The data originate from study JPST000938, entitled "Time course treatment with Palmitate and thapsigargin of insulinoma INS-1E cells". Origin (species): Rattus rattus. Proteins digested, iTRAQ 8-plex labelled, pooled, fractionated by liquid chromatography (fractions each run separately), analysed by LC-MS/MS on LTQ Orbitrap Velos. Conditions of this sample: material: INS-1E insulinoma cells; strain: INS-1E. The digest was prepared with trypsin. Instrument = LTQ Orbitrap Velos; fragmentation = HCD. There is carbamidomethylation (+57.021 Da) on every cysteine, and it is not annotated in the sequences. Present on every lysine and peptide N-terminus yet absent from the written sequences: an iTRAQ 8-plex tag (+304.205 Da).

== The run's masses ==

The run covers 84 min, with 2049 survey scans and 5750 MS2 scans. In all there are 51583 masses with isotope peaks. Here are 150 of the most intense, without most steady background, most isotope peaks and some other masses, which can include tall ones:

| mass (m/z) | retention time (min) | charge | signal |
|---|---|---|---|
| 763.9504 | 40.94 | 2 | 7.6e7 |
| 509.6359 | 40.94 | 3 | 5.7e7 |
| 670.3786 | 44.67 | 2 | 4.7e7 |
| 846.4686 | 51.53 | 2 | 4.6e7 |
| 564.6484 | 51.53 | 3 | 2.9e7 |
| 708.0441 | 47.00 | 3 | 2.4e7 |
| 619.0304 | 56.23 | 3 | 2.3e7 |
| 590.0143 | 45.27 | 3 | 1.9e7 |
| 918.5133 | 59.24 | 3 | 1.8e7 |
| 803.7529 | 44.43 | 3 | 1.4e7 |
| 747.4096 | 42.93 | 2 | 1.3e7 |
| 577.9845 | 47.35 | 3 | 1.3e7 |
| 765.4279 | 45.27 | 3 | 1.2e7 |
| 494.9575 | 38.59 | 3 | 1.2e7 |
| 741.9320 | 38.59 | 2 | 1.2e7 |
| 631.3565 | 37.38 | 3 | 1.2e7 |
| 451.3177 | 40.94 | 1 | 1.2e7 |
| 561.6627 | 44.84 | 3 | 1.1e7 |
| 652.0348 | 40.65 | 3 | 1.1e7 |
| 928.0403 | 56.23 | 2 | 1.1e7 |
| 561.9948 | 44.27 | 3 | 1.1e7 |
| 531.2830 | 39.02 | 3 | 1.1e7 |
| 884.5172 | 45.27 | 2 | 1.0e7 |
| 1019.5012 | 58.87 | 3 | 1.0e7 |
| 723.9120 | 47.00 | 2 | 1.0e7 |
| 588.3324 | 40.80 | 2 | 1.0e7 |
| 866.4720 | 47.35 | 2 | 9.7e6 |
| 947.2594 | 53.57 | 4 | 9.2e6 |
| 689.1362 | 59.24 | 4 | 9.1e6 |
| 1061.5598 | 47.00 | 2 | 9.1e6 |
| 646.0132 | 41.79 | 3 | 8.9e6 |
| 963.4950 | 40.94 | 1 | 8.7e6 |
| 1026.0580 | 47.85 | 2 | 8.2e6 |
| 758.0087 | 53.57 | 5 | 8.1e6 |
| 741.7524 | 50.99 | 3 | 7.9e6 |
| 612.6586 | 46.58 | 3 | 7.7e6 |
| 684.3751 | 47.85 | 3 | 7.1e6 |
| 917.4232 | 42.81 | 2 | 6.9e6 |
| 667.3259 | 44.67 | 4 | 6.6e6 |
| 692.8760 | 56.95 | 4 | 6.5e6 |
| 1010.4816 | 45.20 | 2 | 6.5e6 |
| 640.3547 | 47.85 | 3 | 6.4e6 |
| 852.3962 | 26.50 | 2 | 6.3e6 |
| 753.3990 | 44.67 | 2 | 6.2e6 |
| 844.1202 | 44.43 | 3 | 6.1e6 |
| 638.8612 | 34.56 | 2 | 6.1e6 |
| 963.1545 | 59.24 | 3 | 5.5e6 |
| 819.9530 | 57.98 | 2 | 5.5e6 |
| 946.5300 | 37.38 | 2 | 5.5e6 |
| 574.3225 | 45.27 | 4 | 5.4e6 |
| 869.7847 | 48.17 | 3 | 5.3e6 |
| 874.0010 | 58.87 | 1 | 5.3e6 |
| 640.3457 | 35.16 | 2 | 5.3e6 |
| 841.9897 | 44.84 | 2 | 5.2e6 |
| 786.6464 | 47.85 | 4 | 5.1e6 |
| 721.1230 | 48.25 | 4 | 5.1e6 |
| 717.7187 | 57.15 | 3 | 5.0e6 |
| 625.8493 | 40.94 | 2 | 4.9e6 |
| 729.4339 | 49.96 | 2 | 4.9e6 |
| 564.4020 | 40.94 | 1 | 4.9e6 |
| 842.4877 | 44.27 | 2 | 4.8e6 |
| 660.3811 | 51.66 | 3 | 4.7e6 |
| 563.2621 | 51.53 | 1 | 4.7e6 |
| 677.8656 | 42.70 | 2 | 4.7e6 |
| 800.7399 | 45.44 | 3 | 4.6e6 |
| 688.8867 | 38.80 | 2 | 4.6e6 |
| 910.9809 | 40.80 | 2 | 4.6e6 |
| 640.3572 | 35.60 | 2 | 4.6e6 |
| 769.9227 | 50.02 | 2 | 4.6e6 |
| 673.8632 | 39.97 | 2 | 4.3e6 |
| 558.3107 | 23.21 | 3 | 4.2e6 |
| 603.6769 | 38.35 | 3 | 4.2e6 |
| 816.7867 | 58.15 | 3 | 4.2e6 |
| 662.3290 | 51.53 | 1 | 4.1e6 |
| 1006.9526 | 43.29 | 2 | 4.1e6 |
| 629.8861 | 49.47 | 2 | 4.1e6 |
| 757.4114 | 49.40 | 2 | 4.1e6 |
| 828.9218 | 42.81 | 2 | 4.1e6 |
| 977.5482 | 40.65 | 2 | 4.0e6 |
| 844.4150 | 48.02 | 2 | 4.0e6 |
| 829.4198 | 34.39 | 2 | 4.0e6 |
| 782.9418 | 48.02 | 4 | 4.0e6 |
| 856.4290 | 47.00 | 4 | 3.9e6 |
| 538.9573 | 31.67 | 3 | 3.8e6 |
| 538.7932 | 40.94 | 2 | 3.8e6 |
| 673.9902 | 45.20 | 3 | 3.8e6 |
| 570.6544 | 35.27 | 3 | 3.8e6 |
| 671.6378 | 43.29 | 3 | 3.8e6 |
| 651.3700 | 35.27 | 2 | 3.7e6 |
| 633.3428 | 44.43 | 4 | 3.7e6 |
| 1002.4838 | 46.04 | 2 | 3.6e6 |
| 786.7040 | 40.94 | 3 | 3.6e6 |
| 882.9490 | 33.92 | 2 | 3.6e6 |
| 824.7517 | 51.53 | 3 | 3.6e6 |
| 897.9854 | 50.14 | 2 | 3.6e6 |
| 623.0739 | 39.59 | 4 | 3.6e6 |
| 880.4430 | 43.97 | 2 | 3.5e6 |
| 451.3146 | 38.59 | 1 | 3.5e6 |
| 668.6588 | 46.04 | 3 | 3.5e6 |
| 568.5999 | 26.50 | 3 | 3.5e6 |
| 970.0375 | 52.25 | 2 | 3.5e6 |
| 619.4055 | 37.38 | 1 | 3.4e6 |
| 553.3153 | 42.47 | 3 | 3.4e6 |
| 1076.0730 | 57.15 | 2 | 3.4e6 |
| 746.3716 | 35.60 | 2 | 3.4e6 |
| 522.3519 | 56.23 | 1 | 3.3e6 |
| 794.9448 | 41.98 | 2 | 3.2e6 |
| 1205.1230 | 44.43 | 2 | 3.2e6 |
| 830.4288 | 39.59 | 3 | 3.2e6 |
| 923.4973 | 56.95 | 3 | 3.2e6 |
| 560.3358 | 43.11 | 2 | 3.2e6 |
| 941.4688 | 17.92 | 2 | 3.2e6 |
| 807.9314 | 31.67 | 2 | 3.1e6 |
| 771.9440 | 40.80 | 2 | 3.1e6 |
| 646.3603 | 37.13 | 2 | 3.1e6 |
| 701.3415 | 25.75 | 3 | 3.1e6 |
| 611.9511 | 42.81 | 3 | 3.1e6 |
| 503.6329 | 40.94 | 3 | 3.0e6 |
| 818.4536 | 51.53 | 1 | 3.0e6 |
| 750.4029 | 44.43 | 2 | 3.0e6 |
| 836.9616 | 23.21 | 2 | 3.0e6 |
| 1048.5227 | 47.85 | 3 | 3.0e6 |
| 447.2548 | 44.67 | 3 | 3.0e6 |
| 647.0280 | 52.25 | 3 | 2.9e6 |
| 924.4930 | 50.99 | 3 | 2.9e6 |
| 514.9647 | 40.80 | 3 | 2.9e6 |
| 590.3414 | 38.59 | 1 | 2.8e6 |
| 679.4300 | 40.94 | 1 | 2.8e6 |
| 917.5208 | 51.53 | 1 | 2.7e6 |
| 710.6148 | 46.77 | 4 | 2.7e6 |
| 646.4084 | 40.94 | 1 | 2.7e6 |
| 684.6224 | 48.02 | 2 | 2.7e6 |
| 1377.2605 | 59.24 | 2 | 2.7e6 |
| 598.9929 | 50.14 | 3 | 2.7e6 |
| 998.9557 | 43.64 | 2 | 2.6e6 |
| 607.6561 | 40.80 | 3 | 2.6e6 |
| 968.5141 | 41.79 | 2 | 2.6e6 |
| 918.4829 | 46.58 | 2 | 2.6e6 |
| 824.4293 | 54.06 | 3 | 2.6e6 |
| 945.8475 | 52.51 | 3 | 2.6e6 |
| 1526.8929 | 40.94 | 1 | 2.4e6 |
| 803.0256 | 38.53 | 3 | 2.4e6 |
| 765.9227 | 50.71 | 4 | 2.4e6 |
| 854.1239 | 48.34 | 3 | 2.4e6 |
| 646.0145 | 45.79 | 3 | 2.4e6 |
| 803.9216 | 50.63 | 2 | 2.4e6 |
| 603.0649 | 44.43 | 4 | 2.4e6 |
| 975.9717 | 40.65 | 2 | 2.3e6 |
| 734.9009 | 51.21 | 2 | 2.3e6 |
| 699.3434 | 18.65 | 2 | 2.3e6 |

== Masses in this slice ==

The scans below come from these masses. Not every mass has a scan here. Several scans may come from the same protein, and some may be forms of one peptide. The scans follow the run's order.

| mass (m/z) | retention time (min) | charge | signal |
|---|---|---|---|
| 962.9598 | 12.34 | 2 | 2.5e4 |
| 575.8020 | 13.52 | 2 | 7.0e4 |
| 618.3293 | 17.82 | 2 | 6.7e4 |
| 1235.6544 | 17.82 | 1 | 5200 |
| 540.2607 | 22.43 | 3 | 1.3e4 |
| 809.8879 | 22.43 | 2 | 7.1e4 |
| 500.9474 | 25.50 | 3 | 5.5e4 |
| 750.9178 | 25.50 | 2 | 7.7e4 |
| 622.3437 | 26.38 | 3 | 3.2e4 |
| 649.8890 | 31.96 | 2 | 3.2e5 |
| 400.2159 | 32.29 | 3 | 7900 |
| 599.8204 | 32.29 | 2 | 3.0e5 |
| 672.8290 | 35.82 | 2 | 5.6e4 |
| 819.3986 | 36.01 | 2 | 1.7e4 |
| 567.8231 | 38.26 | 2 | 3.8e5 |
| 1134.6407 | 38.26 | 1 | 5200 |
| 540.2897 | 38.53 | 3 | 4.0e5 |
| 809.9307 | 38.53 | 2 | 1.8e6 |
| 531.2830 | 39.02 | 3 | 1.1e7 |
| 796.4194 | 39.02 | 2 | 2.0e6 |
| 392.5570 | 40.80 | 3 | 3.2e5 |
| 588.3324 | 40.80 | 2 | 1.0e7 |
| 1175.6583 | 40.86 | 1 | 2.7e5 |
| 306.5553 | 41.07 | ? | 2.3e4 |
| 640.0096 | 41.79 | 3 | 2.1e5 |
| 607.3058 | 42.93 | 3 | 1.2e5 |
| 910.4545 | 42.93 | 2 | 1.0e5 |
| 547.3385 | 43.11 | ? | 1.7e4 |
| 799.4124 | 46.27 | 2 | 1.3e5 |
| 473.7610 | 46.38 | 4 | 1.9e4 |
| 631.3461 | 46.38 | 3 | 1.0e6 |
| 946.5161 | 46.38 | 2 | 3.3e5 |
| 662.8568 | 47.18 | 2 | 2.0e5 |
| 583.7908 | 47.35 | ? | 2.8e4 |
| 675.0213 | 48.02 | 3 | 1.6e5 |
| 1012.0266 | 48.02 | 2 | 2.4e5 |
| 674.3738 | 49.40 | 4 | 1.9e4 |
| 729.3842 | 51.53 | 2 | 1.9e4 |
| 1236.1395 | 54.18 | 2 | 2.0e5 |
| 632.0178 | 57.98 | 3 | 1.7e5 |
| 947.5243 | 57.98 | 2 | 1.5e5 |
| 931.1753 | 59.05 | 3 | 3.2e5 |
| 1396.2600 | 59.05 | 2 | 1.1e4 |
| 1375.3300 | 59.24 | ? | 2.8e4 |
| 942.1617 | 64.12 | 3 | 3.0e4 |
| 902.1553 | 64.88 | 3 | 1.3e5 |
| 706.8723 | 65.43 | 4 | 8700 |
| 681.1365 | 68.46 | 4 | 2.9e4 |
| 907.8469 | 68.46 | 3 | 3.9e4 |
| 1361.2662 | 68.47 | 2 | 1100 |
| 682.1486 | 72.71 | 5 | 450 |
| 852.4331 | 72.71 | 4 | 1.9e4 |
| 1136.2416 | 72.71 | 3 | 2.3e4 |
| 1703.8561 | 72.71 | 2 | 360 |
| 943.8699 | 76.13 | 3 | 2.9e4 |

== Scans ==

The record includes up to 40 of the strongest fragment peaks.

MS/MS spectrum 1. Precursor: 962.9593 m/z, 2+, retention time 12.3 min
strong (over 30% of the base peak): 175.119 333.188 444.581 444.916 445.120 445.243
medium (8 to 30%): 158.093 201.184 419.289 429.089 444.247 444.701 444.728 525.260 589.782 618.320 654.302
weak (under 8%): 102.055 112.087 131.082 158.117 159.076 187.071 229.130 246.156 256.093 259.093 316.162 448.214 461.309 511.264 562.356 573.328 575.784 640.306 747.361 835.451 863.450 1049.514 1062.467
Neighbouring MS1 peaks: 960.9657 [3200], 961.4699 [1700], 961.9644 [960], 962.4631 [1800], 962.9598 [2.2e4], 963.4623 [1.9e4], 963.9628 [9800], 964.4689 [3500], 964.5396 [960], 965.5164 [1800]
Marked peaks: y1 at 175.119 | y2 at 246.156 | y3 at 333.188 | y4 at 448.214 | y6 at 618.320 | y7 at 747.361 | y10 at 1062.467 | b1 at 461.309 | b5 at 863.450 | b7 at 1049.514 | b7++ at 525.260 | b8++ at 589.782 | b9++ at 654.302 | y1-NH3 at 158.093 | y2-NH3 at 229.130 | y3-NH3 at 316.162 | b2-NH3 at 573.328 | a2 at 562.356 | a5 at 835.451 | internal-SA-CO at 131.082 | internal-SA at 159.076 | internal-GE at 187.071 | internal-EE at 259.093 | E immonium at 102.055 | R-NH3 immonium at 112.087
Candidates, best first:
#1 RESGEGEEEVADSAR (confidence 0.99)
Source protein: Leucine rich repeat containing 47 (Lrrc47, F1LT49, Rattus norvegicus)

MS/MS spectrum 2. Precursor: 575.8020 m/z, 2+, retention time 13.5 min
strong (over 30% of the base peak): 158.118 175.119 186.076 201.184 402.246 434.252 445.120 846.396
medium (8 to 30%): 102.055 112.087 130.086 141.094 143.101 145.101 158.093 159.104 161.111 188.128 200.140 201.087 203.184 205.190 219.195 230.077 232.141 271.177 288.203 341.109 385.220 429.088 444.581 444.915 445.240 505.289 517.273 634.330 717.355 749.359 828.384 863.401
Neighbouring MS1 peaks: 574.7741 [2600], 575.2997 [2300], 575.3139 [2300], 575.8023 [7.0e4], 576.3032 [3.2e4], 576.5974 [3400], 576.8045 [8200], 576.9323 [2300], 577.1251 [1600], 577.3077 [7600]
Marked peaks: y1 at 175.119 | y2 at 288.203 | y3 at 402.246 | y4 at 517.273 | y6 at 717.355 | b1 at 434.252 | b2 at 505.289 | b3 at 634.330 | b4 at 749.359 | b5 at 863.401 | y1-NH3 at 158.093 | y2-NH3 at 271.177 | y3-NH3 at 385.220 | internal-AE at 201.087 | internal-DN at 230.077 | E immonium at 102.055 | R-NH3 immonium at 112.087
Candidates, best first:
#1 EAEDNLR (confidence 0.50)
#2 EAEDNIR (confidence 0.50)
Source protein: Asparagine--tRNA ligase, cytoplasmic (Nars1, F1LPV0, Rattus norvegicus)

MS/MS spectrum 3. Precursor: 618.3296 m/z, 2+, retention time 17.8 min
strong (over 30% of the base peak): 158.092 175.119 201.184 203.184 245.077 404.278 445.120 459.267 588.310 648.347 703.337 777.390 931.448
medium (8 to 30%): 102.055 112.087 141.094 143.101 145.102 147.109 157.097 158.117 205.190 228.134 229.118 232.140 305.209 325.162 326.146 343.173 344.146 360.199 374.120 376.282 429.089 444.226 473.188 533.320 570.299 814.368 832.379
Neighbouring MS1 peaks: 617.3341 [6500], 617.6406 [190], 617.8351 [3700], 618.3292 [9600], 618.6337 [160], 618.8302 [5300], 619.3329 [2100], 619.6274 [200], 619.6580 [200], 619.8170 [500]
Marked peaks: y1 at 175.119 | y2 at 232.140 | y3 at 360.199 | y4 at 459.267 | y5 at 588.310 | y6 at 703.337 | y7 at 832.379 | b1 at 404.278 | b2 at 533.320 | b3 at 648.347 | b4 at 777.390 | y1-NH3 at 158.092 | y3-NH3 at 343.173 | y5-H2O at 570.299 | y7-H2O at 814.368 | a1 at 376.282 | internal-VQ at 228.134 | internal-EV at 229.118 | internal-ED at 245.077 | internal-DEV at 344.146 | internal-EDE at 374.120 | internal-EDEV at 473.188 | E immonium at 102.055 | R-NH3 immonium at 112.087 | cleaved tag at 305.209
Candidates, best first:
#1 VEDEVQGR (confidence 0.99)
Source protein: WD repeat-containing protein 81 (Wdr81, D4A929, Rattus norvegicus)

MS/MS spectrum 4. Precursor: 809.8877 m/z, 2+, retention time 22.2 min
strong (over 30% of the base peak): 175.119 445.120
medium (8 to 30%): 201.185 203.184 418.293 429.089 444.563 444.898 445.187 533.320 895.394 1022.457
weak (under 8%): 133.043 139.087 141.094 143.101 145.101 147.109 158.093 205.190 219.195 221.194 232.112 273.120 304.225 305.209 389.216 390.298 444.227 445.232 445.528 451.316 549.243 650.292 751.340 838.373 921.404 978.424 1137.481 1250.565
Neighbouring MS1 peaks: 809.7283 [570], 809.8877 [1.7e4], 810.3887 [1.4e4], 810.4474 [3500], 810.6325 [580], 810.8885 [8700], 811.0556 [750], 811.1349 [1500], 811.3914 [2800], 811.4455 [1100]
Marked peaks: y1 at 175.119 | y3 at 389.216 | y4 at 549.243 | y5 at 650.292 | y6 at 751.340 | y7 at 838.373 | b1 at 418.293 | b2 at 533.320 | y1-NH3 at 158.093 | y2-NH3 at 273.120 | y8-CH4SO at 921.404 | y9-CH4SO at 1022.457 | y10-CH4SO at 1137.481 | a1 at 390.298 | C(cam) immonium at 133.043 | cleaved tag at 305.209
Candidates, best first:
#1 LDTM(ox)STTCVDR (confidence 0.99)
Source protein: Nuclear cap-binding protein subunit 1 (Ncbp1, Q56A27, Rattus norvegicus)

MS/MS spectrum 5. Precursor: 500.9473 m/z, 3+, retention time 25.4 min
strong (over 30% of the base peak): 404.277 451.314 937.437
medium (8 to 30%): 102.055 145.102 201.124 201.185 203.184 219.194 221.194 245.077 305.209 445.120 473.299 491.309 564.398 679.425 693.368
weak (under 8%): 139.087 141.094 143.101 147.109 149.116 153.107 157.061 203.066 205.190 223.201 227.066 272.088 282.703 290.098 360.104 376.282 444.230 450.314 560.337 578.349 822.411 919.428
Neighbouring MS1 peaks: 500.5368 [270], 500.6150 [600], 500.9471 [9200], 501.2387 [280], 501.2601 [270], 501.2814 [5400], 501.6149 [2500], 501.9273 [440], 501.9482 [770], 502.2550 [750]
Marked peaks: y1 at 451.314 | y2 at 564.398 | y2++ at 282.703 | y3 at 679.425 | b1 at 404.277 | b2 at 491.309 | b4 at 693.368 | b5 at 822.411 | b6 at 937.437 | b2-H2O at 473.299 | b3-H2O at 560.337 | b6-H2O at 919.428 | a1 at 376.282 | internal-SD at 203.066 | internal-DE-H2O at 227.066 | internal-DE at 245.077 | internal-SSD-H2O at 272.088 | internal-SSD at 290.098 | internal-DED at 360.104 | E immonium at 102.055 | cleaved tag at 305.209
Candidates, best first:
#1 VSSDEDLK (confidence 0.99)
Source protein: Sorting nexin-5 (Snx5, B1H267, Rattus norvegicus)

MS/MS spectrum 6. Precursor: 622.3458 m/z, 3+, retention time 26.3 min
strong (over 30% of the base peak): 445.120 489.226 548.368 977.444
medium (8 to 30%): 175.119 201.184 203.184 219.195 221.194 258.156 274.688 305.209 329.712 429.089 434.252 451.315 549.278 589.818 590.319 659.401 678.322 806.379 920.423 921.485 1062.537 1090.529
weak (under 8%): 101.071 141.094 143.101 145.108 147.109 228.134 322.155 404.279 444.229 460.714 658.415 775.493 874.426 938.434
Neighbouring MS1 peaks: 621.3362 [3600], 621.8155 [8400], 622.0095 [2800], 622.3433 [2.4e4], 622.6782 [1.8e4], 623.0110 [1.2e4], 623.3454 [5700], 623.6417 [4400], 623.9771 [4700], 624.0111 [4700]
Marked peaks: y1 at 451.315 | y2 at 548.368 | y2++ at 274.688 | y4 at 775.493 | b1 at 434.252 | b2 at 549.278 | b3 at 678.322 | b4 at 806.379 | b5 at 920.423 | b6 at 977.444 | b7 at 1090.529 | y3-H2O at 658.415 | y3-NH3 at 659.401 | a7 at 1062.537 | internal-VQ at 228.134 | Q immonium at 101.071 | cleaved tag at 305.209
Candidates, best first:
#1 EDEQNGLVQPK (confidence 0.99)
Source protein: Jade family PHD finger 3 (Jade3, A0A8I5ZTH1, Rattus norvegicus)

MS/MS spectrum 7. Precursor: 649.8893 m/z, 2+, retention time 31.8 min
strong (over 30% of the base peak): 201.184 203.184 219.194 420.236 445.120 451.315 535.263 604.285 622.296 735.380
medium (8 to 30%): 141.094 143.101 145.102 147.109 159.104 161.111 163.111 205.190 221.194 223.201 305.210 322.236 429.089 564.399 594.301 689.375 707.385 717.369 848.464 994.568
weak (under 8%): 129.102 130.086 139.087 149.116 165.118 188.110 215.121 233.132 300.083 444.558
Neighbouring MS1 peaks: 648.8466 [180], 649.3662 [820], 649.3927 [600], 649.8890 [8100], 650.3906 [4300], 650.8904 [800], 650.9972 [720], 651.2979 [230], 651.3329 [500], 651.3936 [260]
Marked peaks: no assignments
Candidates, best first: unknown

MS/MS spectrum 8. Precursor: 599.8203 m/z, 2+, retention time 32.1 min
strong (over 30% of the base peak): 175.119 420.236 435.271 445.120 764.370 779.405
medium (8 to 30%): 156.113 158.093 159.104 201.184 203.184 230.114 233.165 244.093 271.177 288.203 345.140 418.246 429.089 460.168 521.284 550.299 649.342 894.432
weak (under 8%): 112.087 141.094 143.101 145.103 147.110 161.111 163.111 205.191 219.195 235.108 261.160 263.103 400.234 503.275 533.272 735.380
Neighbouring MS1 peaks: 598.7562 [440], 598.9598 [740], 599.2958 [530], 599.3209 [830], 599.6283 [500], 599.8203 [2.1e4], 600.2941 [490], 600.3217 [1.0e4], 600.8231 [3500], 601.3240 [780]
Marked peaks: y1 at 175.119 | y2 at 288.203 | y3 at 435.271 | y4 at 550.299 | y6 at 779.405 | b1 at 420.236 | b2 at 521.284 | b3 at 649.342 | b4 at 764.370 | y1-NH3 at 158.093 | y2-NH3 at 271.177 | y3-NH3 at 418.246 | y4-NH3 at 533.272 | b2-H2O at 503.275 | internal-TQ at 230.114 | internal-FI-CO at 233.165 | internal-DF-CO at 235.108 | internal-QD at 244.093 | internal-FI at 261.160 | internal-DF at 263.103 | internal-TQD at 345.140 | R-NH3 immonium at 112.087
Candidates, best first:
#1 DTQDFIR (confidence 0.99)
Source protein: Dystonin (Dst, A0A8I5ZQD4, Rattus norvegicus)

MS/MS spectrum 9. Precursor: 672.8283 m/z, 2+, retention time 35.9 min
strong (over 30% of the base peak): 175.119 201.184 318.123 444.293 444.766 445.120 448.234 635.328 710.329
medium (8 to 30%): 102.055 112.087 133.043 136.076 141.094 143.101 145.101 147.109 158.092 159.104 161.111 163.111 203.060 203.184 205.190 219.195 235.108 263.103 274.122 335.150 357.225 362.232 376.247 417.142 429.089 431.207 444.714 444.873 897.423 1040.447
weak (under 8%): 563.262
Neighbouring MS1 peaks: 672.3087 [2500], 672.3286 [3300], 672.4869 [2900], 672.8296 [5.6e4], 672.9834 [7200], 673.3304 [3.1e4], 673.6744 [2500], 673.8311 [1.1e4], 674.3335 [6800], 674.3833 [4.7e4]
Marked peaks: y1 at 175.119 | y2 at 335.150 | y3 at 448.234 | y4 at 563.262 | y5 at 710.329 | b1 at 362.232 | b4 at 635.328 | b6 at 897.423 | y1-NH3 at 158.092 | y2-NH3 at 318.123 | y3-NH3 at 431.207 | internal-DF-CO at 235.108 | internal-DF at 263.103 | internal-LC at 274.122 | R-NH3 immonium at 112.087 | C(cam) immonium at 133.043
Candidates, best first:
#1 GTGDFDLCR (confidence 0.99)
Source protein: nucleoside-triphosphate phosphatase (Entpd4, A6HTH4, Rattus norvegicus)

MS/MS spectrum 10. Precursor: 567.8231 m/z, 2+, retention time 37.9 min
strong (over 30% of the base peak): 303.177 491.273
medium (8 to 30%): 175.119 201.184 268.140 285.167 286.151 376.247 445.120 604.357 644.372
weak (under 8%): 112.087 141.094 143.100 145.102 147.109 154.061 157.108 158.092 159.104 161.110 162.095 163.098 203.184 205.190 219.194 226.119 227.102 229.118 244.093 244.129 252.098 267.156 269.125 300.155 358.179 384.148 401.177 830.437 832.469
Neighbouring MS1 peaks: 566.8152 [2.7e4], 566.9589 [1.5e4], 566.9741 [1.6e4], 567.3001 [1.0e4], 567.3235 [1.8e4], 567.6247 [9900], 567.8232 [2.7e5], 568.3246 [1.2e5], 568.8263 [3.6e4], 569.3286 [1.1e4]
Marked peaks: y1 at 175.119 | y2 at 303.177 | y5 at 644.372 | b1 at 376.247 | b2 at 491.273 | b3 at 604.357 | b5 at 832.469 | y1-H2O at 157.108 | y1-NH3 at 158.092 | y2-H2O at 285.167 | y2-NH3 at 286.151 | y3-NH3 at 401.177 | internal-DL at 229.118 | internal-DQ at 244.093 | R-NH3 immonium at 112.087
Candidates, best first:
#1 ADLLDQR (confidence 0.99)
Source protein: Ras-related protein Rab-27B (Rab27b, Q99P74, Rattus norvegicus)

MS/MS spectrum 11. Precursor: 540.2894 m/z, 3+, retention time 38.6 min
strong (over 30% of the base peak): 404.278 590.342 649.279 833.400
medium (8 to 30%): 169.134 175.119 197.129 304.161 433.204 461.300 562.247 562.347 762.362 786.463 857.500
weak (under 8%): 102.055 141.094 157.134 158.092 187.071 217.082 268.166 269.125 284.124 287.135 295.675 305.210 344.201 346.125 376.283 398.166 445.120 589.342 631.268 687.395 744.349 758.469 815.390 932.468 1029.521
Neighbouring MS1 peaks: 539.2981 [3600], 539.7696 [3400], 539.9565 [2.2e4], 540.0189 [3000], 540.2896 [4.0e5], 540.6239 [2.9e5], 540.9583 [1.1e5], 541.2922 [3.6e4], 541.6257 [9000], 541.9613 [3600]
Marked peaks: y1 at 175.119 | y2 at 304.161 | y3 at 433.204 | y4 at 562.247 | y5 at 649.279 | y6 at 762.362 | y7 at 833.400 | y8 at 932.468 | y9 at 1029.521 | b1 at 404.278 | b2 at 461.300 | b3 at 590.342 | b4 at 687.395 | b5 at 786.463 | b6 at 857.500 | y1-NH3 at 158.092 | y2-NH3 at 287.135 | y5-H2O at 631.268 | y6-H2O at 744.349 | y7-H2O at 815.390 | a1 at 376.283 | a3 at 562.347 | a5 at 758.469 | internal-PV-CO at 169.134 | internal-GE at 187.071 | internal-PV at 197.129 | internal-SE at 217.082 | internal-PVA at 268.166 | internal-GEP at 284.124 | internal-SEE at 346.125 | E immonium at 102.055 | cleaved tag at 305.210
Candidates, best first:
#1 VGEPVALSEEER (confidence 0.99)
Source protein: Splicing factor 3b, subunit 2 (Predicted), isoform CRA_a (Sf3b2, A6HZ38, Rattus norvegicus)

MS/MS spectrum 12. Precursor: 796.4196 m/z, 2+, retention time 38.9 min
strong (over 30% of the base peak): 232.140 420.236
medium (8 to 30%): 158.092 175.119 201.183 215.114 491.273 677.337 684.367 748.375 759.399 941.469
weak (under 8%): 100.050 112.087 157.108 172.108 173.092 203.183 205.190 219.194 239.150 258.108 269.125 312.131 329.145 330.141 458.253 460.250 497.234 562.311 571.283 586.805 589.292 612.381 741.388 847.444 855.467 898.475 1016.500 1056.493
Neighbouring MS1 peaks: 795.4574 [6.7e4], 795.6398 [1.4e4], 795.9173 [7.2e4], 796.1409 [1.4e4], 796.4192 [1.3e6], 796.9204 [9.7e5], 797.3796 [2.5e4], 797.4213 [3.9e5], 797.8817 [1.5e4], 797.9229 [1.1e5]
Marked peaks: y1 at 175.119 | y2 at 232.140 | y4 at 460.250 | y5 at 589.292 | y8++ at 458.253 | y11++ at 586.805 | b1 at 420.236 | b2 at 491.273 | b3 at 562.311 | b4 at 677.337 | b5 at 748.375 | b6 at 847.444 | y1-H2O at 157.108 | y1-NH3 at 158.092 | y2-NH3 at 215.114 | y3-NH3 at 330.141 | y5-H2O at 571.283 | y8-NH3 at 898.475 | internal-AAD at 258.108 | internal-AADA at 329.145 | R-NH3 immonium at 112.087
Candidates, best first:
#1 DAADAVRELDGR (confidence 0.99)
Source protein: Serine/arginine-rich splicing factor 3 (Srsf3, Q0ZFS8, Rattus norvegicus)

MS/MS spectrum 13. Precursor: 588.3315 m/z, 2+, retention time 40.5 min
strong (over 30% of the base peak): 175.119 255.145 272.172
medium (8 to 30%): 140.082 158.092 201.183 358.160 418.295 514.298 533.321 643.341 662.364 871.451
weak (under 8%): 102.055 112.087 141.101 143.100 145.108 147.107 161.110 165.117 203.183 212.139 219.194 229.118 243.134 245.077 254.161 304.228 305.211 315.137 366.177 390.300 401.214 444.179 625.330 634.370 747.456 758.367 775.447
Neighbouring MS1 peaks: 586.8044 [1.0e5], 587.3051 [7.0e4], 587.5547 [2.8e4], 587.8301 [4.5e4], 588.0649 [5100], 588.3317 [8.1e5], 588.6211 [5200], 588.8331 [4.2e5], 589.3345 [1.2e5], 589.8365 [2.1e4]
Marked peaks: y1 at 175.119 | y2 at 272.172 | y3 at 401.214 | y4 at 514.298 | y5 at 643.341 | y6 at 758.367 | b1 at 418.295 | b2 at 533.321 | b3 at 662.364 | b4 at 775.447 | y1-NH3 at 158.092 | y2-H2O at 254.161 | y2-NH3 at 255.145 | y5-H2O at 625.330 | a1 at 390.300 | a3 at 634.370 | a4 at 747.456 | internal-EL at 243.134 | internal-DE at 245.077 | internal-DEL at 358.160 | E immonium at 102.055 | R-NH3 immonium at 112.087 | cleaved tag at 305.211
Candidates, best first:
#1 IDELEPR (confidence 0.99)
Source protein: Glucosidase II alpha subunit (Ganab, D3ZAN3, Rattus norvegicus)

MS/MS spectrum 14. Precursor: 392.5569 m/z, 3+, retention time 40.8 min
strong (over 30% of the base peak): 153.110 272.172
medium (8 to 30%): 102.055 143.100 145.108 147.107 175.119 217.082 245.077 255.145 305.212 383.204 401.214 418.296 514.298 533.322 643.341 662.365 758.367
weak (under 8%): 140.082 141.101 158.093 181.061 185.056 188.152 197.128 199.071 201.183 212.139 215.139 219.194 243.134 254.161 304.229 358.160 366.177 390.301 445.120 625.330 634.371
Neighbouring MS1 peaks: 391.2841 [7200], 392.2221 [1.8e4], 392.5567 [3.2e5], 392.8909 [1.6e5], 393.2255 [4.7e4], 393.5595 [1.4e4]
The same neutral mass as scan 13, in a different charge state and at about the same time. Recurring here: scan 13's b2, b3, y1, y2, y3, y4, y5 and y6.
Marked peaks: y1 at 175.119 | y2 at 272.172 | y3 at 401.214 | y4 at 514.298 | y5 at 643.341 | y6 at 758.367 | b1 at 418.296 | b2 at 533.322 | b3 at 662.365 | y1-NH3 at 158.093 | y2-H2O at 254.161 | y2-NH3 at 255.145 | y3-H2O at 383.204 | y5-H2O at 625.330 | a1 at 390.301 | a3 at 634.371 | internal-EL-CO at 215.139 | internal-DE-CO at 217.082 | internal-EL at 243.134 | internal-DE at 245.077 | internal-DEL at 358.160 | E immonium at 102.055 | cleaved tag at 305.212
Candidates, best first:
#1 IDELEPR (confidence 0.99)
Source protein: Glucosidase II alpha subunit (Ganab, D3ZAN3, Rattus norvegicus)

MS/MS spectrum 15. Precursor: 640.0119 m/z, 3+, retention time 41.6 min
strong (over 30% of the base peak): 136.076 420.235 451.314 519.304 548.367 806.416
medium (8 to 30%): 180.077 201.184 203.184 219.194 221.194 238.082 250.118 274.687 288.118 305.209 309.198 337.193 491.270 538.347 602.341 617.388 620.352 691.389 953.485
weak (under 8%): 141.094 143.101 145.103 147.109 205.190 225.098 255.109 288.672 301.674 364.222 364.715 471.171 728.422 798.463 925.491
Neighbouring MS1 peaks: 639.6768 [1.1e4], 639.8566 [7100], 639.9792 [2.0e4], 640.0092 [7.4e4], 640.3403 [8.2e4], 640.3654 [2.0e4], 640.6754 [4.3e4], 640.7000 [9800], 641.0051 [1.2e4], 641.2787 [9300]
Marked peaks: no assignments
Candidates, best first: no reliable match

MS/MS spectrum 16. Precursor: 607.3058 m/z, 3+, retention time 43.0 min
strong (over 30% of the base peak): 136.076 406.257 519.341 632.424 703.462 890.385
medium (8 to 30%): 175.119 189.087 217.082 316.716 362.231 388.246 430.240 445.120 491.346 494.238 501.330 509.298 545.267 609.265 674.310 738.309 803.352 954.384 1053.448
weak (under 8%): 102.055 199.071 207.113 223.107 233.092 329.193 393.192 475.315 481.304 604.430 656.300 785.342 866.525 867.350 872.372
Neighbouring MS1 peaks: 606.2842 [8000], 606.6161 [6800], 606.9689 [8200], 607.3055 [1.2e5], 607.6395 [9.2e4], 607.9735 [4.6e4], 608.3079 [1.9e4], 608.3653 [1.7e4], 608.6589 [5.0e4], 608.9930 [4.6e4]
Marked peaks: y1 at 175.119 | y3 at 393.192 | y4 at 494.238 | y5 at 609.265 | y6 at 738.309 | y7 at 867.350 | y8 at 954.384 | b1 at 406.257 | b2 at 519.341 | b3 at 632.424 | b4 at 703.462 | b5 at 866.525 | y3-CH4SO at 329.193 | y4-CH4SO at 430.240 | y5-CH4SO at 545.267 | y6-CH4SO at 674.310 | y7-CH4SO at 803.352 | y8-CH4SO at 890.385 | y9-CH4SO at 1053.448 | b2-H2O at 501.330 | a2 at 491.346 | a3 at 604.430 | internal-SE-CO at 189.087 | internal-SE-H2O at 199.071 | internal-SE at 217.082 | E immonium at 102.055 | Y immonium at 136.076
Candidates, best first:
#1 TILAYSEEDTAM(ox)R (confidence 0.99)
Source protein: Dedicator of cytokinesis 8 (Dock8, A0A8I6A829, Rattus norvegicus)

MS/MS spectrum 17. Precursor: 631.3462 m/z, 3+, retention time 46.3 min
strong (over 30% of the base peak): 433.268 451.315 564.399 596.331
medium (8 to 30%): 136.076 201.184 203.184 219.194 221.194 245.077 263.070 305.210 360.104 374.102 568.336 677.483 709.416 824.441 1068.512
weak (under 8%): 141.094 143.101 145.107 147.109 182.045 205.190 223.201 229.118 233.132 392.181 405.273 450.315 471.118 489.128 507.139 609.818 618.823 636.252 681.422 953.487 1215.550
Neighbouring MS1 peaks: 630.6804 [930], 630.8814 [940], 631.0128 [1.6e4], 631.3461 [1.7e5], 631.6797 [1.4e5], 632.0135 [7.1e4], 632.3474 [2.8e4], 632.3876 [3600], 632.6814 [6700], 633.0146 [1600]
Marked peaks: y1 at 451.315 | y2 at 564.399 | y3 at 677.483 | b1 at 433.268 | b2 at 596.331 | b3 at 709.416 | b4 at 824.441 | b5 at 953.487 | b6 at 1068.512 | b7 at 1215.550 | a1 at 405.273 | a2 at 568.336 | a3 at 681.422 | internal-LD at 229.118 | internal-DE at 245.077 | internal-DM(ox) at 263.070 | internal-DED at 360.104 | internal-YLD at 392.181 | internal-DEDM(ox) at 507.139 | Y immonium at 136.076 | cleaved tag at 305.210
Candidates, best first:
#1 QYLDEDM(ox)LLK (confidence 0.99)
Source protein: Secretogranin-2 (Scg2, P10362, Rattus norvegicus)

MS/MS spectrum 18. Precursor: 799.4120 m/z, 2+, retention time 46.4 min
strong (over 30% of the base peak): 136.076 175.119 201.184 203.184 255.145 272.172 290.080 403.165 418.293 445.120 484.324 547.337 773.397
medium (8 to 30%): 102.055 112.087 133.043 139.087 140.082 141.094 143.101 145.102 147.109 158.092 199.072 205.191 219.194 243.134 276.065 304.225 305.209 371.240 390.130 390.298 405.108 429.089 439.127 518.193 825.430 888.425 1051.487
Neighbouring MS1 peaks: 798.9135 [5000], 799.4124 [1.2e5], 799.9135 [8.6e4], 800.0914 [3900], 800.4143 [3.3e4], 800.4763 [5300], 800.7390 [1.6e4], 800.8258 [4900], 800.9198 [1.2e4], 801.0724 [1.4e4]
Marked peaks: y1 at 175.119 | y2 at 272.172 | y3 at 371.240 | y4 at 484.324 | y6 at 773.397 | y7 at 888.425 | y8 at 1051.487 | b1 at 418.293 | b2 at 547.337 | b4 at 825.430 | y1-NH3 at 158.092 | y2-NH3 at 255.145 | a1 at 390.298 | internal-EL at 243.134 | internal-DC at 276.065 | internal-CE at 290.080 | internal-CEL at 403.165 | internal-DCE at 405.108 | internal-YDC at 439.127 | internal-DCEL at 518.193 | E immonium at 102.055 | R-NH3 immonium at 112.087 | C(cam) immonium at 133.043 | Y immonium at 136.076 | cleaved tag at 305.209
Candidates, best first:
#1 IEYDCELVPR (confidence 0.99)
Source protein: Protein RCC2 (Rcc2, F1LVV4, Rattus norvegicus)

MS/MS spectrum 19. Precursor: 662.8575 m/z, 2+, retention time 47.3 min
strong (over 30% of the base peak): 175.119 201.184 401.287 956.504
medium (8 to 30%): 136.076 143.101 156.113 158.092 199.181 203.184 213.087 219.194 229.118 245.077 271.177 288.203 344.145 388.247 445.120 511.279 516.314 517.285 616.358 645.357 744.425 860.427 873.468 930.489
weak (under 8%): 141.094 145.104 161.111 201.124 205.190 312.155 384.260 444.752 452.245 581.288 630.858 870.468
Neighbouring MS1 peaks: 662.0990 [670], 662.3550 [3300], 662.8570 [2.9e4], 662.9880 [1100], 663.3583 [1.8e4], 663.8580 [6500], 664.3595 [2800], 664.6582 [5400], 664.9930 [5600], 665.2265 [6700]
Marked peaks: y1 at 175.119 | y2 at 288.203 | y3 at 401.287 | y4 at 516.314 | y5 at 645.357 | y6 at 744.425 | y7 at 873.468 | b1 at 452.245 | b2 at 581.288 | y1-NH3 at 158.092 | y2-NH3 at 271.177 | y3-NH3 at 384.260 | b2-CH4SO at 517.285 | b3-CH4SO at 616.358 | b5-CH4SO at 860.427 | precursor-CH4SO++ at 630.858 | internal-EV-CO at 201.124 | internal-EV at 229.118 | internal-ED at 245.077 | internal-VED at 344.145
Candidates, best first:
#1 M(ox)EVEDLLR (confidence 0.99)
Source protein: Chromodomain-helicase-DNA-binding protein 6 (Chd6, D3ZA12, Rattus norvegicus)

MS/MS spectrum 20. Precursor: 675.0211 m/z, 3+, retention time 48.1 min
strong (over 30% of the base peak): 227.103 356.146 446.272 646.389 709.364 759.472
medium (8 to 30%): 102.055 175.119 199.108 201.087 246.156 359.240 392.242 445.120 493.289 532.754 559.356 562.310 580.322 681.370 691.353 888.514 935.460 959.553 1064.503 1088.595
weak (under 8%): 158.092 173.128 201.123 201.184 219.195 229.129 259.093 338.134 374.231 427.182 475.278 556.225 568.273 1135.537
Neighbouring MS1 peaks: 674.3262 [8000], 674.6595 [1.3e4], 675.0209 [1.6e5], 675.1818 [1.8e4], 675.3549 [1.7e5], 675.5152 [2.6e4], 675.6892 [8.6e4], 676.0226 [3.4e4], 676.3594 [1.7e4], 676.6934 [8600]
Marked peaks: y1 at 175.119 | y2 at 246.156 | y3 at 359.240 | y4 at 446.272 | y5 at 559.356 | y6 at 646.389 | y7 at 759.472 | y8 at 888.514 | y9 at 959.553 | y10 at 1088.595 | b1 at 392.242 | b2 at 493.289 | b3 at 580.322 | b4 at 709.364 | b6 at 935.460 | b7 at 1064.503 | b8 at 1135.537 | y1-NH3 at 158.092 | y2-NH3 at 229.129 | b2-H2O at 475.278 | b3-H2O at 562.310 | b4-H2O at 691.353 | a4 at 681.370 | internal-LS-CO at 173.128 | internal-EP-CO at 199.108 | internal-EA at 201.087 | internal-LS at 201.123 | internal-EP at 227.103 | internal-EE at 259.093 | internal-EPE-H2O at 338.134 | internal-EPE at 356.146 | internal-PEEA at 427.182 | internal-PEEAE at 556.225 | E immonium at 102.055
Candidates, best first:
#1 STSEPEEAELSLSLAR (confidence 0.99)
Source protein: LysM and putative peptidoglycan-binding domain-containing protein 2 (Lysmd2, A0A8J8XSR6, Rattus norvegicus)

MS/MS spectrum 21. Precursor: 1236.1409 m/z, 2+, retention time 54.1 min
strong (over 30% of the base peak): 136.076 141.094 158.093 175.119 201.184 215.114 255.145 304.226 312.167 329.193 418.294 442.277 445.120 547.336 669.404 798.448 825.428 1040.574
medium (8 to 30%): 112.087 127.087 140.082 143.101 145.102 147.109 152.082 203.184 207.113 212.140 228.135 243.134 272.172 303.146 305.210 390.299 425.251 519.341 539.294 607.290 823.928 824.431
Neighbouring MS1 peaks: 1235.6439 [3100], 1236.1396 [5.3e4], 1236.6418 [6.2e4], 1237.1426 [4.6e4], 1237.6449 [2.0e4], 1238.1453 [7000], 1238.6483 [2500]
Marked peaks: y1 at 175.119 | y2 at 272.172 | y3 at 329.193 | y4 at 442.277 | y6 at 669.404 | y7 at 798.448 | y9 at 1040.574 | y14++ at 823.928 | b1 at 418.294 | b2 at 547.336 | b4 at 825.428 | y1-NH3 at 158.093 | y2-NH3 at 255.145 | y3-NH3 at 312.167 | y4-NH3 at 425.251 | y5-NH3 at 539.294 | a1 at 390.299 | a2 at 519.341 | internal-LN at 228.135 | internal-LE at 243.134 | R-NH3 immonium at 112.087 | Y immonium at 136.076 | cleaved tag at 305.210 | y14++ 13C at 824.431
Candidates, best first:
#1 IEYDAYRTDLEELNLGPR (confidence 0.99)
Source protein: Arfaptin-1 (Arfip1, Q9JHU5, Rattus norvegicus)

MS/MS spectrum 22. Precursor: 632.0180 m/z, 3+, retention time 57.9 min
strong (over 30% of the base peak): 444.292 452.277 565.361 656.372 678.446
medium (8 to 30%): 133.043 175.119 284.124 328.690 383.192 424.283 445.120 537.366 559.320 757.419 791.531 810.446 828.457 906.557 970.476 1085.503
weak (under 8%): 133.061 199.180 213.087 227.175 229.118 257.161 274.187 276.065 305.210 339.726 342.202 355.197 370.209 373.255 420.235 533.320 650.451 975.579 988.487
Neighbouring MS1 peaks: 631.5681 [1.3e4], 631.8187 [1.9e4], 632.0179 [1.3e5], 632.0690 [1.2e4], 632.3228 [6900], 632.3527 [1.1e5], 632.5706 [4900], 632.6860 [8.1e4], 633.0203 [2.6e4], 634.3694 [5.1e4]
Marked peaks: y1 at 175.119 | y2 at 274.187 | y3 at 373.255 | y4 at 444.292 | y5 at 559.320 | y6 at 656.372 | y6++ at 328.690 | y7 at 757.419 | y8 at 828.457 | y9 at 988.487 | b1 at 452.277 | b2 at 565.361 | b3 at 678.446 | b4 at 791.531 | b5 at 906.557 | y2-NH3 at 257.161 | y7-H2O++ at 370.209 | y8-H2O at 810.446 | y9-H2O at 970.476 | y10-H2O at 1085.503 | a1 at 424.283 | a2 at 537.366 | a3 at 650.451 | internal-IL-CO at 199.180 | internal-PD at 213.087 | internal-IL at 227.175 | internal-LD at 229.118 | internal-DC at 276.065 | internal-PDA at 284.124 | internal-LLD at 342.202 | internal-PDAV at 383.192 | C(cam) immonium at 133.043 | cleaved tag at 305.210
Candidates, best first:
#1 FILLDCATPDAVVR (confidence 0.99)
Source protein: Ring finger protein 213 (Rnf213, A0A8I6AKP6, Rattus norvegicus)

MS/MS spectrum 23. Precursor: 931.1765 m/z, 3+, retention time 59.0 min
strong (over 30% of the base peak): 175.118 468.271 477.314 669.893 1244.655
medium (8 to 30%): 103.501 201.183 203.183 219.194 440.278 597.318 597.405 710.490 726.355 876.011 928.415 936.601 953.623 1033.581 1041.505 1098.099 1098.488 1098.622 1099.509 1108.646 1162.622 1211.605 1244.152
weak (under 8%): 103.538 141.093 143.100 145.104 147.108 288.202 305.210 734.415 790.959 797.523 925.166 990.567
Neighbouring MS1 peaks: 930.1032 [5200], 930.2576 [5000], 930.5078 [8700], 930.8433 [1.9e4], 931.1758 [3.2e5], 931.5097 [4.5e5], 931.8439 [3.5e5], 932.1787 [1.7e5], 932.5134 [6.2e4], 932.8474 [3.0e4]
Marked peaks: y1 at 175.118 | y2 at 288.202 | y5 at 597.405 | y6 at 710.490 | y8 at 953.623 | y8++ at 477.314 | y13++ at 669.893 | y14++ at 734.415 | y15++ at 790.959 | y17++ at 876.011 | y20++ at 1033.581 | y22++ at 1162.622 | b1 at 468.271 | b2 at 597.318 | b3 at 726.355 | b5 at 928.415 | b6 at 1041.505 | b8 at 1211.605 | y8-NH3 at 936.601 | y10-NH3 at 1108.646 | b21-NH3++ at 1244.152 | a1 at 440.278 | precursor-H2O+++ at 925.166 | cleaved tag at 305.210 | b21-NH3++ 13C at 1244.655
Candidates, best first:
#1 YEESDLGLLEGGVGDSRLPLVLR (confidence 0.99)
Source protein: Actin-histidine N-methyltransferase (Setd3, G3V6U9, Rattus norvegicus)

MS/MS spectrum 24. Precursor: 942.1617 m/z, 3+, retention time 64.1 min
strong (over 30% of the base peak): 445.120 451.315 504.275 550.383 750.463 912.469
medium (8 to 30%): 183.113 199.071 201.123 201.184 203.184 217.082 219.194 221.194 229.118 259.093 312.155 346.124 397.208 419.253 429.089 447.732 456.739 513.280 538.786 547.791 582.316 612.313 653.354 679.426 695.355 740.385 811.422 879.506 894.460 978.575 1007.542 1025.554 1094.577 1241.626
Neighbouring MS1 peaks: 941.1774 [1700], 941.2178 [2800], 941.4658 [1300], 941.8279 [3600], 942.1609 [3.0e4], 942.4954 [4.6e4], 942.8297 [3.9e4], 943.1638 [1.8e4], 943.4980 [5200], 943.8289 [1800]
Marked peaks: y1 at 451.315 | y2 at 550.383 | y3 at 679.426 | y4 at 750.463 | y5 at 879.506 | y6 at 978.575 | b1 at 419.253 | b2 at 582.316 | b3 at 653.354 | b4 at 740.385 | b5 at 811.422 | b6 at 912.469 | b7 at 1025.554 | b9 at 1241.626 | b6-H2O at 894.460 | b8-H2O at 1094.577 | internal-LS-H2O at 183.113 | internal-SE-H2O at 199.071 | internal-LS at 201.123 | internal-SE at 217.082 | internal-EV at 229.118 | internal-EE at 259.093 | internal-SEE at 346.124
Candidates, best first:
#1 NYASATLSEFLSEEVEAEVK (confidence 0.99)
Source protein: Nucleolar protein 58 (Nop58, Q9QZ86, Rattus norvegicus)

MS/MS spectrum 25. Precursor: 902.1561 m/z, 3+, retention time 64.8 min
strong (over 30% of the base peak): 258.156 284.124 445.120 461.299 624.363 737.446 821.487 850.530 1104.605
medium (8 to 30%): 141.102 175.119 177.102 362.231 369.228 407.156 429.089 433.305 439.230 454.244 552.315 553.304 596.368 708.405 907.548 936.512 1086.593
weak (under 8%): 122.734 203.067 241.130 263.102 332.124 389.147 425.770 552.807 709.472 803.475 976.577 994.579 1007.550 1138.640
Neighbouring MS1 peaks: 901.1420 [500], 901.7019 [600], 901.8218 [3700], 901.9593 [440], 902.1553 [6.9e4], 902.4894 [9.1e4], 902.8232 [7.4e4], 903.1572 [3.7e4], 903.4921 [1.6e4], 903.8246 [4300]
Marked peaks: y1 at 175.119 | y3 at 439.230 | y4 at 552.315 | y6 at 708.405 | y7 at 821.487 | y8 at 936.512 | y9 at 1007.550 | y10 at 1104.605 | y10++ at 552.807 | b1 at 362.231 | b2 at 461.299 | b3 at 624.363 | b4 at 737.446 | b5 at 850.530 | b6 at 907.548 | b7 at 994.579 | b9 at 1138.640 | y2-H2O at 258.156 | y7-H2O at 803.475 | y10-H2O at 1086.593 | b7-H2O at 976.577 | a2 at 433.305 | a3 at 596.368 | internal-DS at 203.067 | internal-FD at 263.102 | internal-PAD at 284.124 | internal-SGFD at 407.156 | internal-PADLGV at 553.304
Candidates, best first:
#1 GVYIIGSSGFDSIPADLGVLYTR (confidence 0.99)
Source protein: Saccharopine dehydrogenase-like oxidoreductase (Sccpdh, Q6AY30, Rattus norvegicus)

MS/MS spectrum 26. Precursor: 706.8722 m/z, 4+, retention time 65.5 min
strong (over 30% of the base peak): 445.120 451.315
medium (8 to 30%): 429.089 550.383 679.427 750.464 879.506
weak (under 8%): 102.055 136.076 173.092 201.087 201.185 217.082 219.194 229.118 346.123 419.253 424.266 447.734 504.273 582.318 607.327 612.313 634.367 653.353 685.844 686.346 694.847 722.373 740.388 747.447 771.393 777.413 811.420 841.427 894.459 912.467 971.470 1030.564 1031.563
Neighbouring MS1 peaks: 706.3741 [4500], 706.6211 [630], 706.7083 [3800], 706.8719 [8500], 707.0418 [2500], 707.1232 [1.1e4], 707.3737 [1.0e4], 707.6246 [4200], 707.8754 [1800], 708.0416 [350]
The same neutral mass as scan 24, in a different charge state. Shared peaks include scan 24's b4, b5, b6, y1, y2, y3, y4 and y5.
Marked peaks: y1 at 451.315 | y2 at 550.383 | y3 at 679.427 | y4 at 750.464 | y5 at 879.506 | b1 at 419.253 | b2 at 582.318 | b3 at 653.353 | b4 at 740.388 | b5 at 811.420 | b6 at 912.467 | b4-H2O at 722.373 | b6-H2O at 894.459 | internal-SEE at 346.123 | E immonium at 102.055 | Y immonium at 136.076
Candidates, best first:
#1 NYASATLSEFLSEEVEAEVK (confidence 0.99)
Source protein: Nucleolar protein 58 (Nop58, Q9QZ86, Rattus norvegicus)

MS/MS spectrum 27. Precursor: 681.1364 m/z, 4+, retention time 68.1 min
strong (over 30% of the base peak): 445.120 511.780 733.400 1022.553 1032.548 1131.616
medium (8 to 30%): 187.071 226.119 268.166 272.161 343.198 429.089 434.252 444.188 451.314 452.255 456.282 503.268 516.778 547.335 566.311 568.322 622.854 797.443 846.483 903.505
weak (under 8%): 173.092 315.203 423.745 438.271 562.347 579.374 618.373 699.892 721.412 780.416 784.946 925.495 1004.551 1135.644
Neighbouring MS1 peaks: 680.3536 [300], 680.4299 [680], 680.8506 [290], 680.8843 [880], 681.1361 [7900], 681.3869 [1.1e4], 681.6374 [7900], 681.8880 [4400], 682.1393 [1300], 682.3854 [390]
Marked peaks: y1 at 451.314 | y2 at 579.374 | y3 at 797.443 | y4 at 925.495 | y5 at 1022.553 | y5++ at 511.780 | y6 at 1135.644 | y6++ at 568.322 | b1 at 434.252 | b2 at 547.335 | b3 at 618.373 | b4 at 733.400 | b5 at 846.483 | b6 at 903.505 | b7 at 1032.548 | b8 at 1131.616 | y2-NH3 at 562.347 | y3-NH3 at 780.416 | y5-NH3++ at 503.268 | a7 at 1004.551 | internal-AT at 173.092 | internal-AD at 187.071 | internal-PQ at 226.119 | internal-TAV at 272.161 | internal-ATAV at 343.198 | internal-VIPQ at 438.271 | internal-PQW(diox) at 444.188
Candidates, best first:
#1 EIADLGEVLATAVIPQW(diox)QK (confidence 0.90)
Source protein: Alanine--tRNA ligase, cytoplasmic (Aars1, P50475, Rattus norvegicus)

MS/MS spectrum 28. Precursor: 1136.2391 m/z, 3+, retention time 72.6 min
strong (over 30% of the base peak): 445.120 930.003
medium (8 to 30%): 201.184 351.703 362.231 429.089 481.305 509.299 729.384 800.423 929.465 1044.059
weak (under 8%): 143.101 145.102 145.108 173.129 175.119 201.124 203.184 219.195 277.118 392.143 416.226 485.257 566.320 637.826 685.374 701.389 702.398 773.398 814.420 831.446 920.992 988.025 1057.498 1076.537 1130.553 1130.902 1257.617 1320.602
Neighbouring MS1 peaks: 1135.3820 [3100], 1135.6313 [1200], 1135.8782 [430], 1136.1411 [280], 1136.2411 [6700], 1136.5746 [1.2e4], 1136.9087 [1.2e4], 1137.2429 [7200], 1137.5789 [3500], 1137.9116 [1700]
Marked peaks: y1 at 175.119 | y6 at 702.398 | y6++ at 351.703 | y7 at 831.446 | y7++ at 416.226 | y11++ at 637.826 | y14++ at 773.398 | y17++ at 930.003 | y19++ at 1044.059 | b1 at 362.231 | b2 at 509.299 | b3 at 566.320 | b4 at 729.384 | b5 at 800.423 | b6 at 929.465 | b7 at 1076.537 | b9 at 1320.602 | y4-NH3 at 485.257 | y6-NH3 at 685.374 | y7-NH3 at 814.420 | y9-NH3 at 1057.498 | y11-NH3 at 1257.617 | y17-H2O++ at 920.992 | a2 at 481.305 | a4 at 701.389 | precursor-NH3+++ at 1130.553 | internal-SL-CO at 173.129 | internal-SL at 201.124 | internal-EF at 277.118 | internal-FED at 392.143 | precursor-NH3+++ 13C at 1130.902
Candidates, best first:
#1 GFGYAEFEDLDSLLSALSLNEESLGNRR (confidence 0.99)
Source protein: Eukaryotic translation initiation factor 4B (Eif4b, Q5RKG9, Rattus norvegicus)

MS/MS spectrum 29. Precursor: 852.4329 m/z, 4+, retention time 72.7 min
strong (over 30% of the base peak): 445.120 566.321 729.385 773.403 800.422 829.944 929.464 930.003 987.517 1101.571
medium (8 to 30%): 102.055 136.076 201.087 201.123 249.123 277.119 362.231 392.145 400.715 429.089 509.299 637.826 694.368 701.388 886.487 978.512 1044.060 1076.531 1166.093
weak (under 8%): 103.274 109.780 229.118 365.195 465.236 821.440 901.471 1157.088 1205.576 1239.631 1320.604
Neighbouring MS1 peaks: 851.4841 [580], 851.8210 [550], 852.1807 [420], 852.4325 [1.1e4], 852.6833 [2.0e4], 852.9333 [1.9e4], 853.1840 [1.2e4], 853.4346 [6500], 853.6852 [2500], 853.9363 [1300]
Same neutral mass as scan 28, in a different charge state and at about the same time. The peaks in common include scan 28's b5, b6, b7, b9, y11++, y14++, y17++ and y19++.
Marked peaks: y11++ at 637.826 | y12++ at 694.368 | y14++ at 773.403 | y15++ at 829.944 | y16++ at 886.487 | y17++ at 930.003 | y18++ at 987.517 | y19++ at 1044.060 | y20++ at 1101.571 | y21++ at 1166.093 | y22++ at 1239.631 | b1 at 362.231 | b2 at 509.299 | b3 at 566.321 | b4 at 729.385 | b5 at 800.422 | b6 at 929.464 | b7 at 1076.531 | b8 at 1205.576 | b9 at 1320.604 | y18-H2O++ at 978.512 | y21-H2O++ at 1157.088 | a4 at 701.388 | a6 at 901.471 | internal-AE at 201.087 | internal-SL at 201.123 | internal-DL at 229.118 | internal-EF-CO at 249.123 | internal-EF at 277.119 | internal-FED at 392.145 | E immonium at 102.055 | Y immonium at 136.076
Candidates, best first:
#1 GFGYAEFEDLDSLLSALSLNEESLGNRR (confidence 0.99)
Source protein: Eukaryotic translation initiation factor 4B (Eif4b, Q5RKG9, Rattus norvegicus)

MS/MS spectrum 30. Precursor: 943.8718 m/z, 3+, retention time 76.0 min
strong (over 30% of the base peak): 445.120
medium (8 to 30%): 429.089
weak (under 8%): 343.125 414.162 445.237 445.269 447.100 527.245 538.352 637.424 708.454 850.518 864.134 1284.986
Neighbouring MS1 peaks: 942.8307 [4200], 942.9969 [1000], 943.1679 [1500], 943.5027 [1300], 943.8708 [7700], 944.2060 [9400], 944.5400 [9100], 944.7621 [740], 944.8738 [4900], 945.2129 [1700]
Marked peaks: no assignments
Candidates, best first: unidentified

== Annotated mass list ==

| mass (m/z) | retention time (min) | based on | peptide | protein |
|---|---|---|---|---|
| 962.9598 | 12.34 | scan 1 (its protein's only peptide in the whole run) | RESGEGEEEVADSAR | Lrrc47 (rests on one peptide) |
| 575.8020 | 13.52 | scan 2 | EAEDNLR (I or L uncertain) | Nars1 |
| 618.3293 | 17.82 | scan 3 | VEDEVQGR | Wdr81 |
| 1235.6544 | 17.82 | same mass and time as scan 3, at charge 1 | VEDEVQGR | Wdr81 |
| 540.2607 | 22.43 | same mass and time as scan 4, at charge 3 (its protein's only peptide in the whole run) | LDTM(ox)STTCVDR | Ncbp1 (rests on one peptide) |
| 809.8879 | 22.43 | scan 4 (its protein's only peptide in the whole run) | LDTM(ox)STTCVDR | Ncbp1 (rests on one peptide) |
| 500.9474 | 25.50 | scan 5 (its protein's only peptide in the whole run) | VSSDEDLK | Snx5 (rests on one peptide) |
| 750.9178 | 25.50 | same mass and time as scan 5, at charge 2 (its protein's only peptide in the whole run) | VSSDEDLK | Snx5 (rests on one peptide) |
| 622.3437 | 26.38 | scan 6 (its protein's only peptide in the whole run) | EDEQNGLVQPK | Jade3 (rests on one peptide) |
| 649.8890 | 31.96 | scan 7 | unknown | - |
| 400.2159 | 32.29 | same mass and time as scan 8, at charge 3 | DTQDFIR | Dst |
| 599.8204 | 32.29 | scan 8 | DTQDFIR | Dst |
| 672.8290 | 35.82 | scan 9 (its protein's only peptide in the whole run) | GTGDFDLCR | Entpd4 (rests on one peptide) |
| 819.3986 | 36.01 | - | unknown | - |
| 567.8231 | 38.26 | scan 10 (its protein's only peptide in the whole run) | ADLLDQR | Rab27b (rests on one peptide) |
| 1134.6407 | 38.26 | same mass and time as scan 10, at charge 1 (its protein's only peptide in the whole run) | ADLLDQR | Rab27b (rests on one peptide) |
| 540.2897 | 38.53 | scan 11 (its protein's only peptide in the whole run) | VGEPVALSEEER | Sf3b2 (rests on one peptide) |
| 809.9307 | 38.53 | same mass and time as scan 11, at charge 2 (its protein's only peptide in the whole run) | VGEPVALSEEER | Sf3b2 (rests on one peptide) |
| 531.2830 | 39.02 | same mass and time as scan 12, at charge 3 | DAADAVRELDGR | Srsf3 |
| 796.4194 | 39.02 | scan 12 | DAADAVRELDGR | Srsf3 |
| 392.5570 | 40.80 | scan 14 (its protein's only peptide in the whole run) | IDELEPR | Ganab (rests on one peptide) |
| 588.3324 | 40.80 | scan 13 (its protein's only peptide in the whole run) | IDELEPR | Ganab (rests on one peptide) |
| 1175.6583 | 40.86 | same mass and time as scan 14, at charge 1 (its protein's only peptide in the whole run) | IDELEPR | Ganab (rests on one peptide) |
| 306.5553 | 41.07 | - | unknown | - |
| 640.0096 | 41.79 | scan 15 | unknown | - |
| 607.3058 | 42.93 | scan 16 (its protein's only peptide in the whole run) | TILAYSEEDTAM(ox)R | Dock8 (rests on one peptide) |
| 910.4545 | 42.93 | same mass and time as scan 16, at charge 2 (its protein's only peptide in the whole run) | TILAYSEEDTAM(ox)R | Dock8 (rests on one peptide) |
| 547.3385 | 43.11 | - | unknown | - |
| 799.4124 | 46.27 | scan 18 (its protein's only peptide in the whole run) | IEYDCELVPR | Rcc2 (rests on one peptide) |
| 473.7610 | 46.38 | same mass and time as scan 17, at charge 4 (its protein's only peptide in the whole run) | QYLDEDM(ox)LLK | Scg2 (rests on one peptide) |
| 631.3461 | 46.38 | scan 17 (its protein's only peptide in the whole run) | QYLDEDM(ox)LLK | Scg2 (rests on one peptide) |
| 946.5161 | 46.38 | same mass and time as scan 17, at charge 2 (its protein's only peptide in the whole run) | QYLDEDM(ox)LLK | Scg2 (rests on one peptide) |
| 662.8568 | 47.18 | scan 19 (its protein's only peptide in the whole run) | M(ox)EVEDLLR | Chd6 (rests on one peptide) |
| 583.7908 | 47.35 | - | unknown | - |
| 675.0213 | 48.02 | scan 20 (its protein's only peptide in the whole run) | STSEPEEAELSLSLAR | Lysmd2 (rests on one peptide) |
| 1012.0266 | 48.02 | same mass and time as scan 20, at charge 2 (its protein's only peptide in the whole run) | STSEPEEAELSLSLAR | Lysmd2 (rests on one peptide) |
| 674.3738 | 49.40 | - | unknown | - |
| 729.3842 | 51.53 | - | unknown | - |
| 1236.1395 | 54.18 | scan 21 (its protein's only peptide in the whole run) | IEYDAYRTDLEELNLGPR | Arfip1 (rests on one peptide) |
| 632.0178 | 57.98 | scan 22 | FILLDCATPDAVVR | Rnf213 |
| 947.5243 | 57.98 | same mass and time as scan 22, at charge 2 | FILLDCATPDAVVR | Rnf213 |
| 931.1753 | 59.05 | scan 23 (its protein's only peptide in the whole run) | YEESDLGLLEGGVGDSRLPLVLR | Setd3 (rests on one peptide) |
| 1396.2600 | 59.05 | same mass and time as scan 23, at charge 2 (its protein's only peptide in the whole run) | YEESDLGLLEGGVGDSRLPLVLR | Setd3 (rests on one peptide) |
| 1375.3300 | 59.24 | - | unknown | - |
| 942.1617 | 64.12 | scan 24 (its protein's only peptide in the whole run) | NYASATLSEFLSEEVEAEVK | Nop58 (rests on one peptide) |
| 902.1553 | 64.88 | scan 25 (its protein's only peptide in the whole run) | GVYIIGSSGFDSIPADLGVLYTR | Sccpdh (rests on one peptide) |
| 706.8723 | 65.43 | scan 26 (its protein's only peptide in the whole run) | NYASATLSEFLSEEVEAEVK | Nop58 (rests on one peptide) |
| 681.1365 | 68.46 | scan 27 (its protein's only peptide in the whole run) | EIADLGEVLATAVIPQW(diox)QK | Aars1 (rests on one peptide) |
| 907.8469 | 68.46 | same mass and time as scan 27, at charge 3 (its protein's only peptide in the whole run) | EIADLGEVLATAVIPQW(diox)QK | Aars1 (rests on one peptide) |
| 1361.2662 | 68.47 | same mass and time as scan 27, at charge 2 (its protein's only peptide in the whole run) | EIADLGEVLATAVIPQW(diox)QK | Aars1 (rests on one peptide) |
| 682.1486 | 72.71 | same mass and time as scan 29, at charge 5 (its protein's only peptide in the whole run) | GFGYAEFEDLDSLLSALSLNEESLGNRR | Eif4b (rests on one peptide) |
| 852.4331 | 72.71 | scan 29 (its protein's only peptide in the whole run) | GFGYAEFEDLDSLLSALSLNEESLGNRR | Eif4b (rests on one peptide) |
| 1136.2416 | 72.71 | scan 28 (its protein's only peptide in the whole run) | GFGYAEFEDLDSLLSALSLNEESLGNRR | Eif4b (rests on one peptide) |
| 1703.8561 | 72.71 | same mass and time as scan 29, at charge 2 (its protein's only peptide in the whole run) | GFGYAEFEDLDSLLSALSLNEESLGNRR | Eif4b (rests on one peptide) |
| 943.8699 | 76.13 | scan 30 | unknown | - |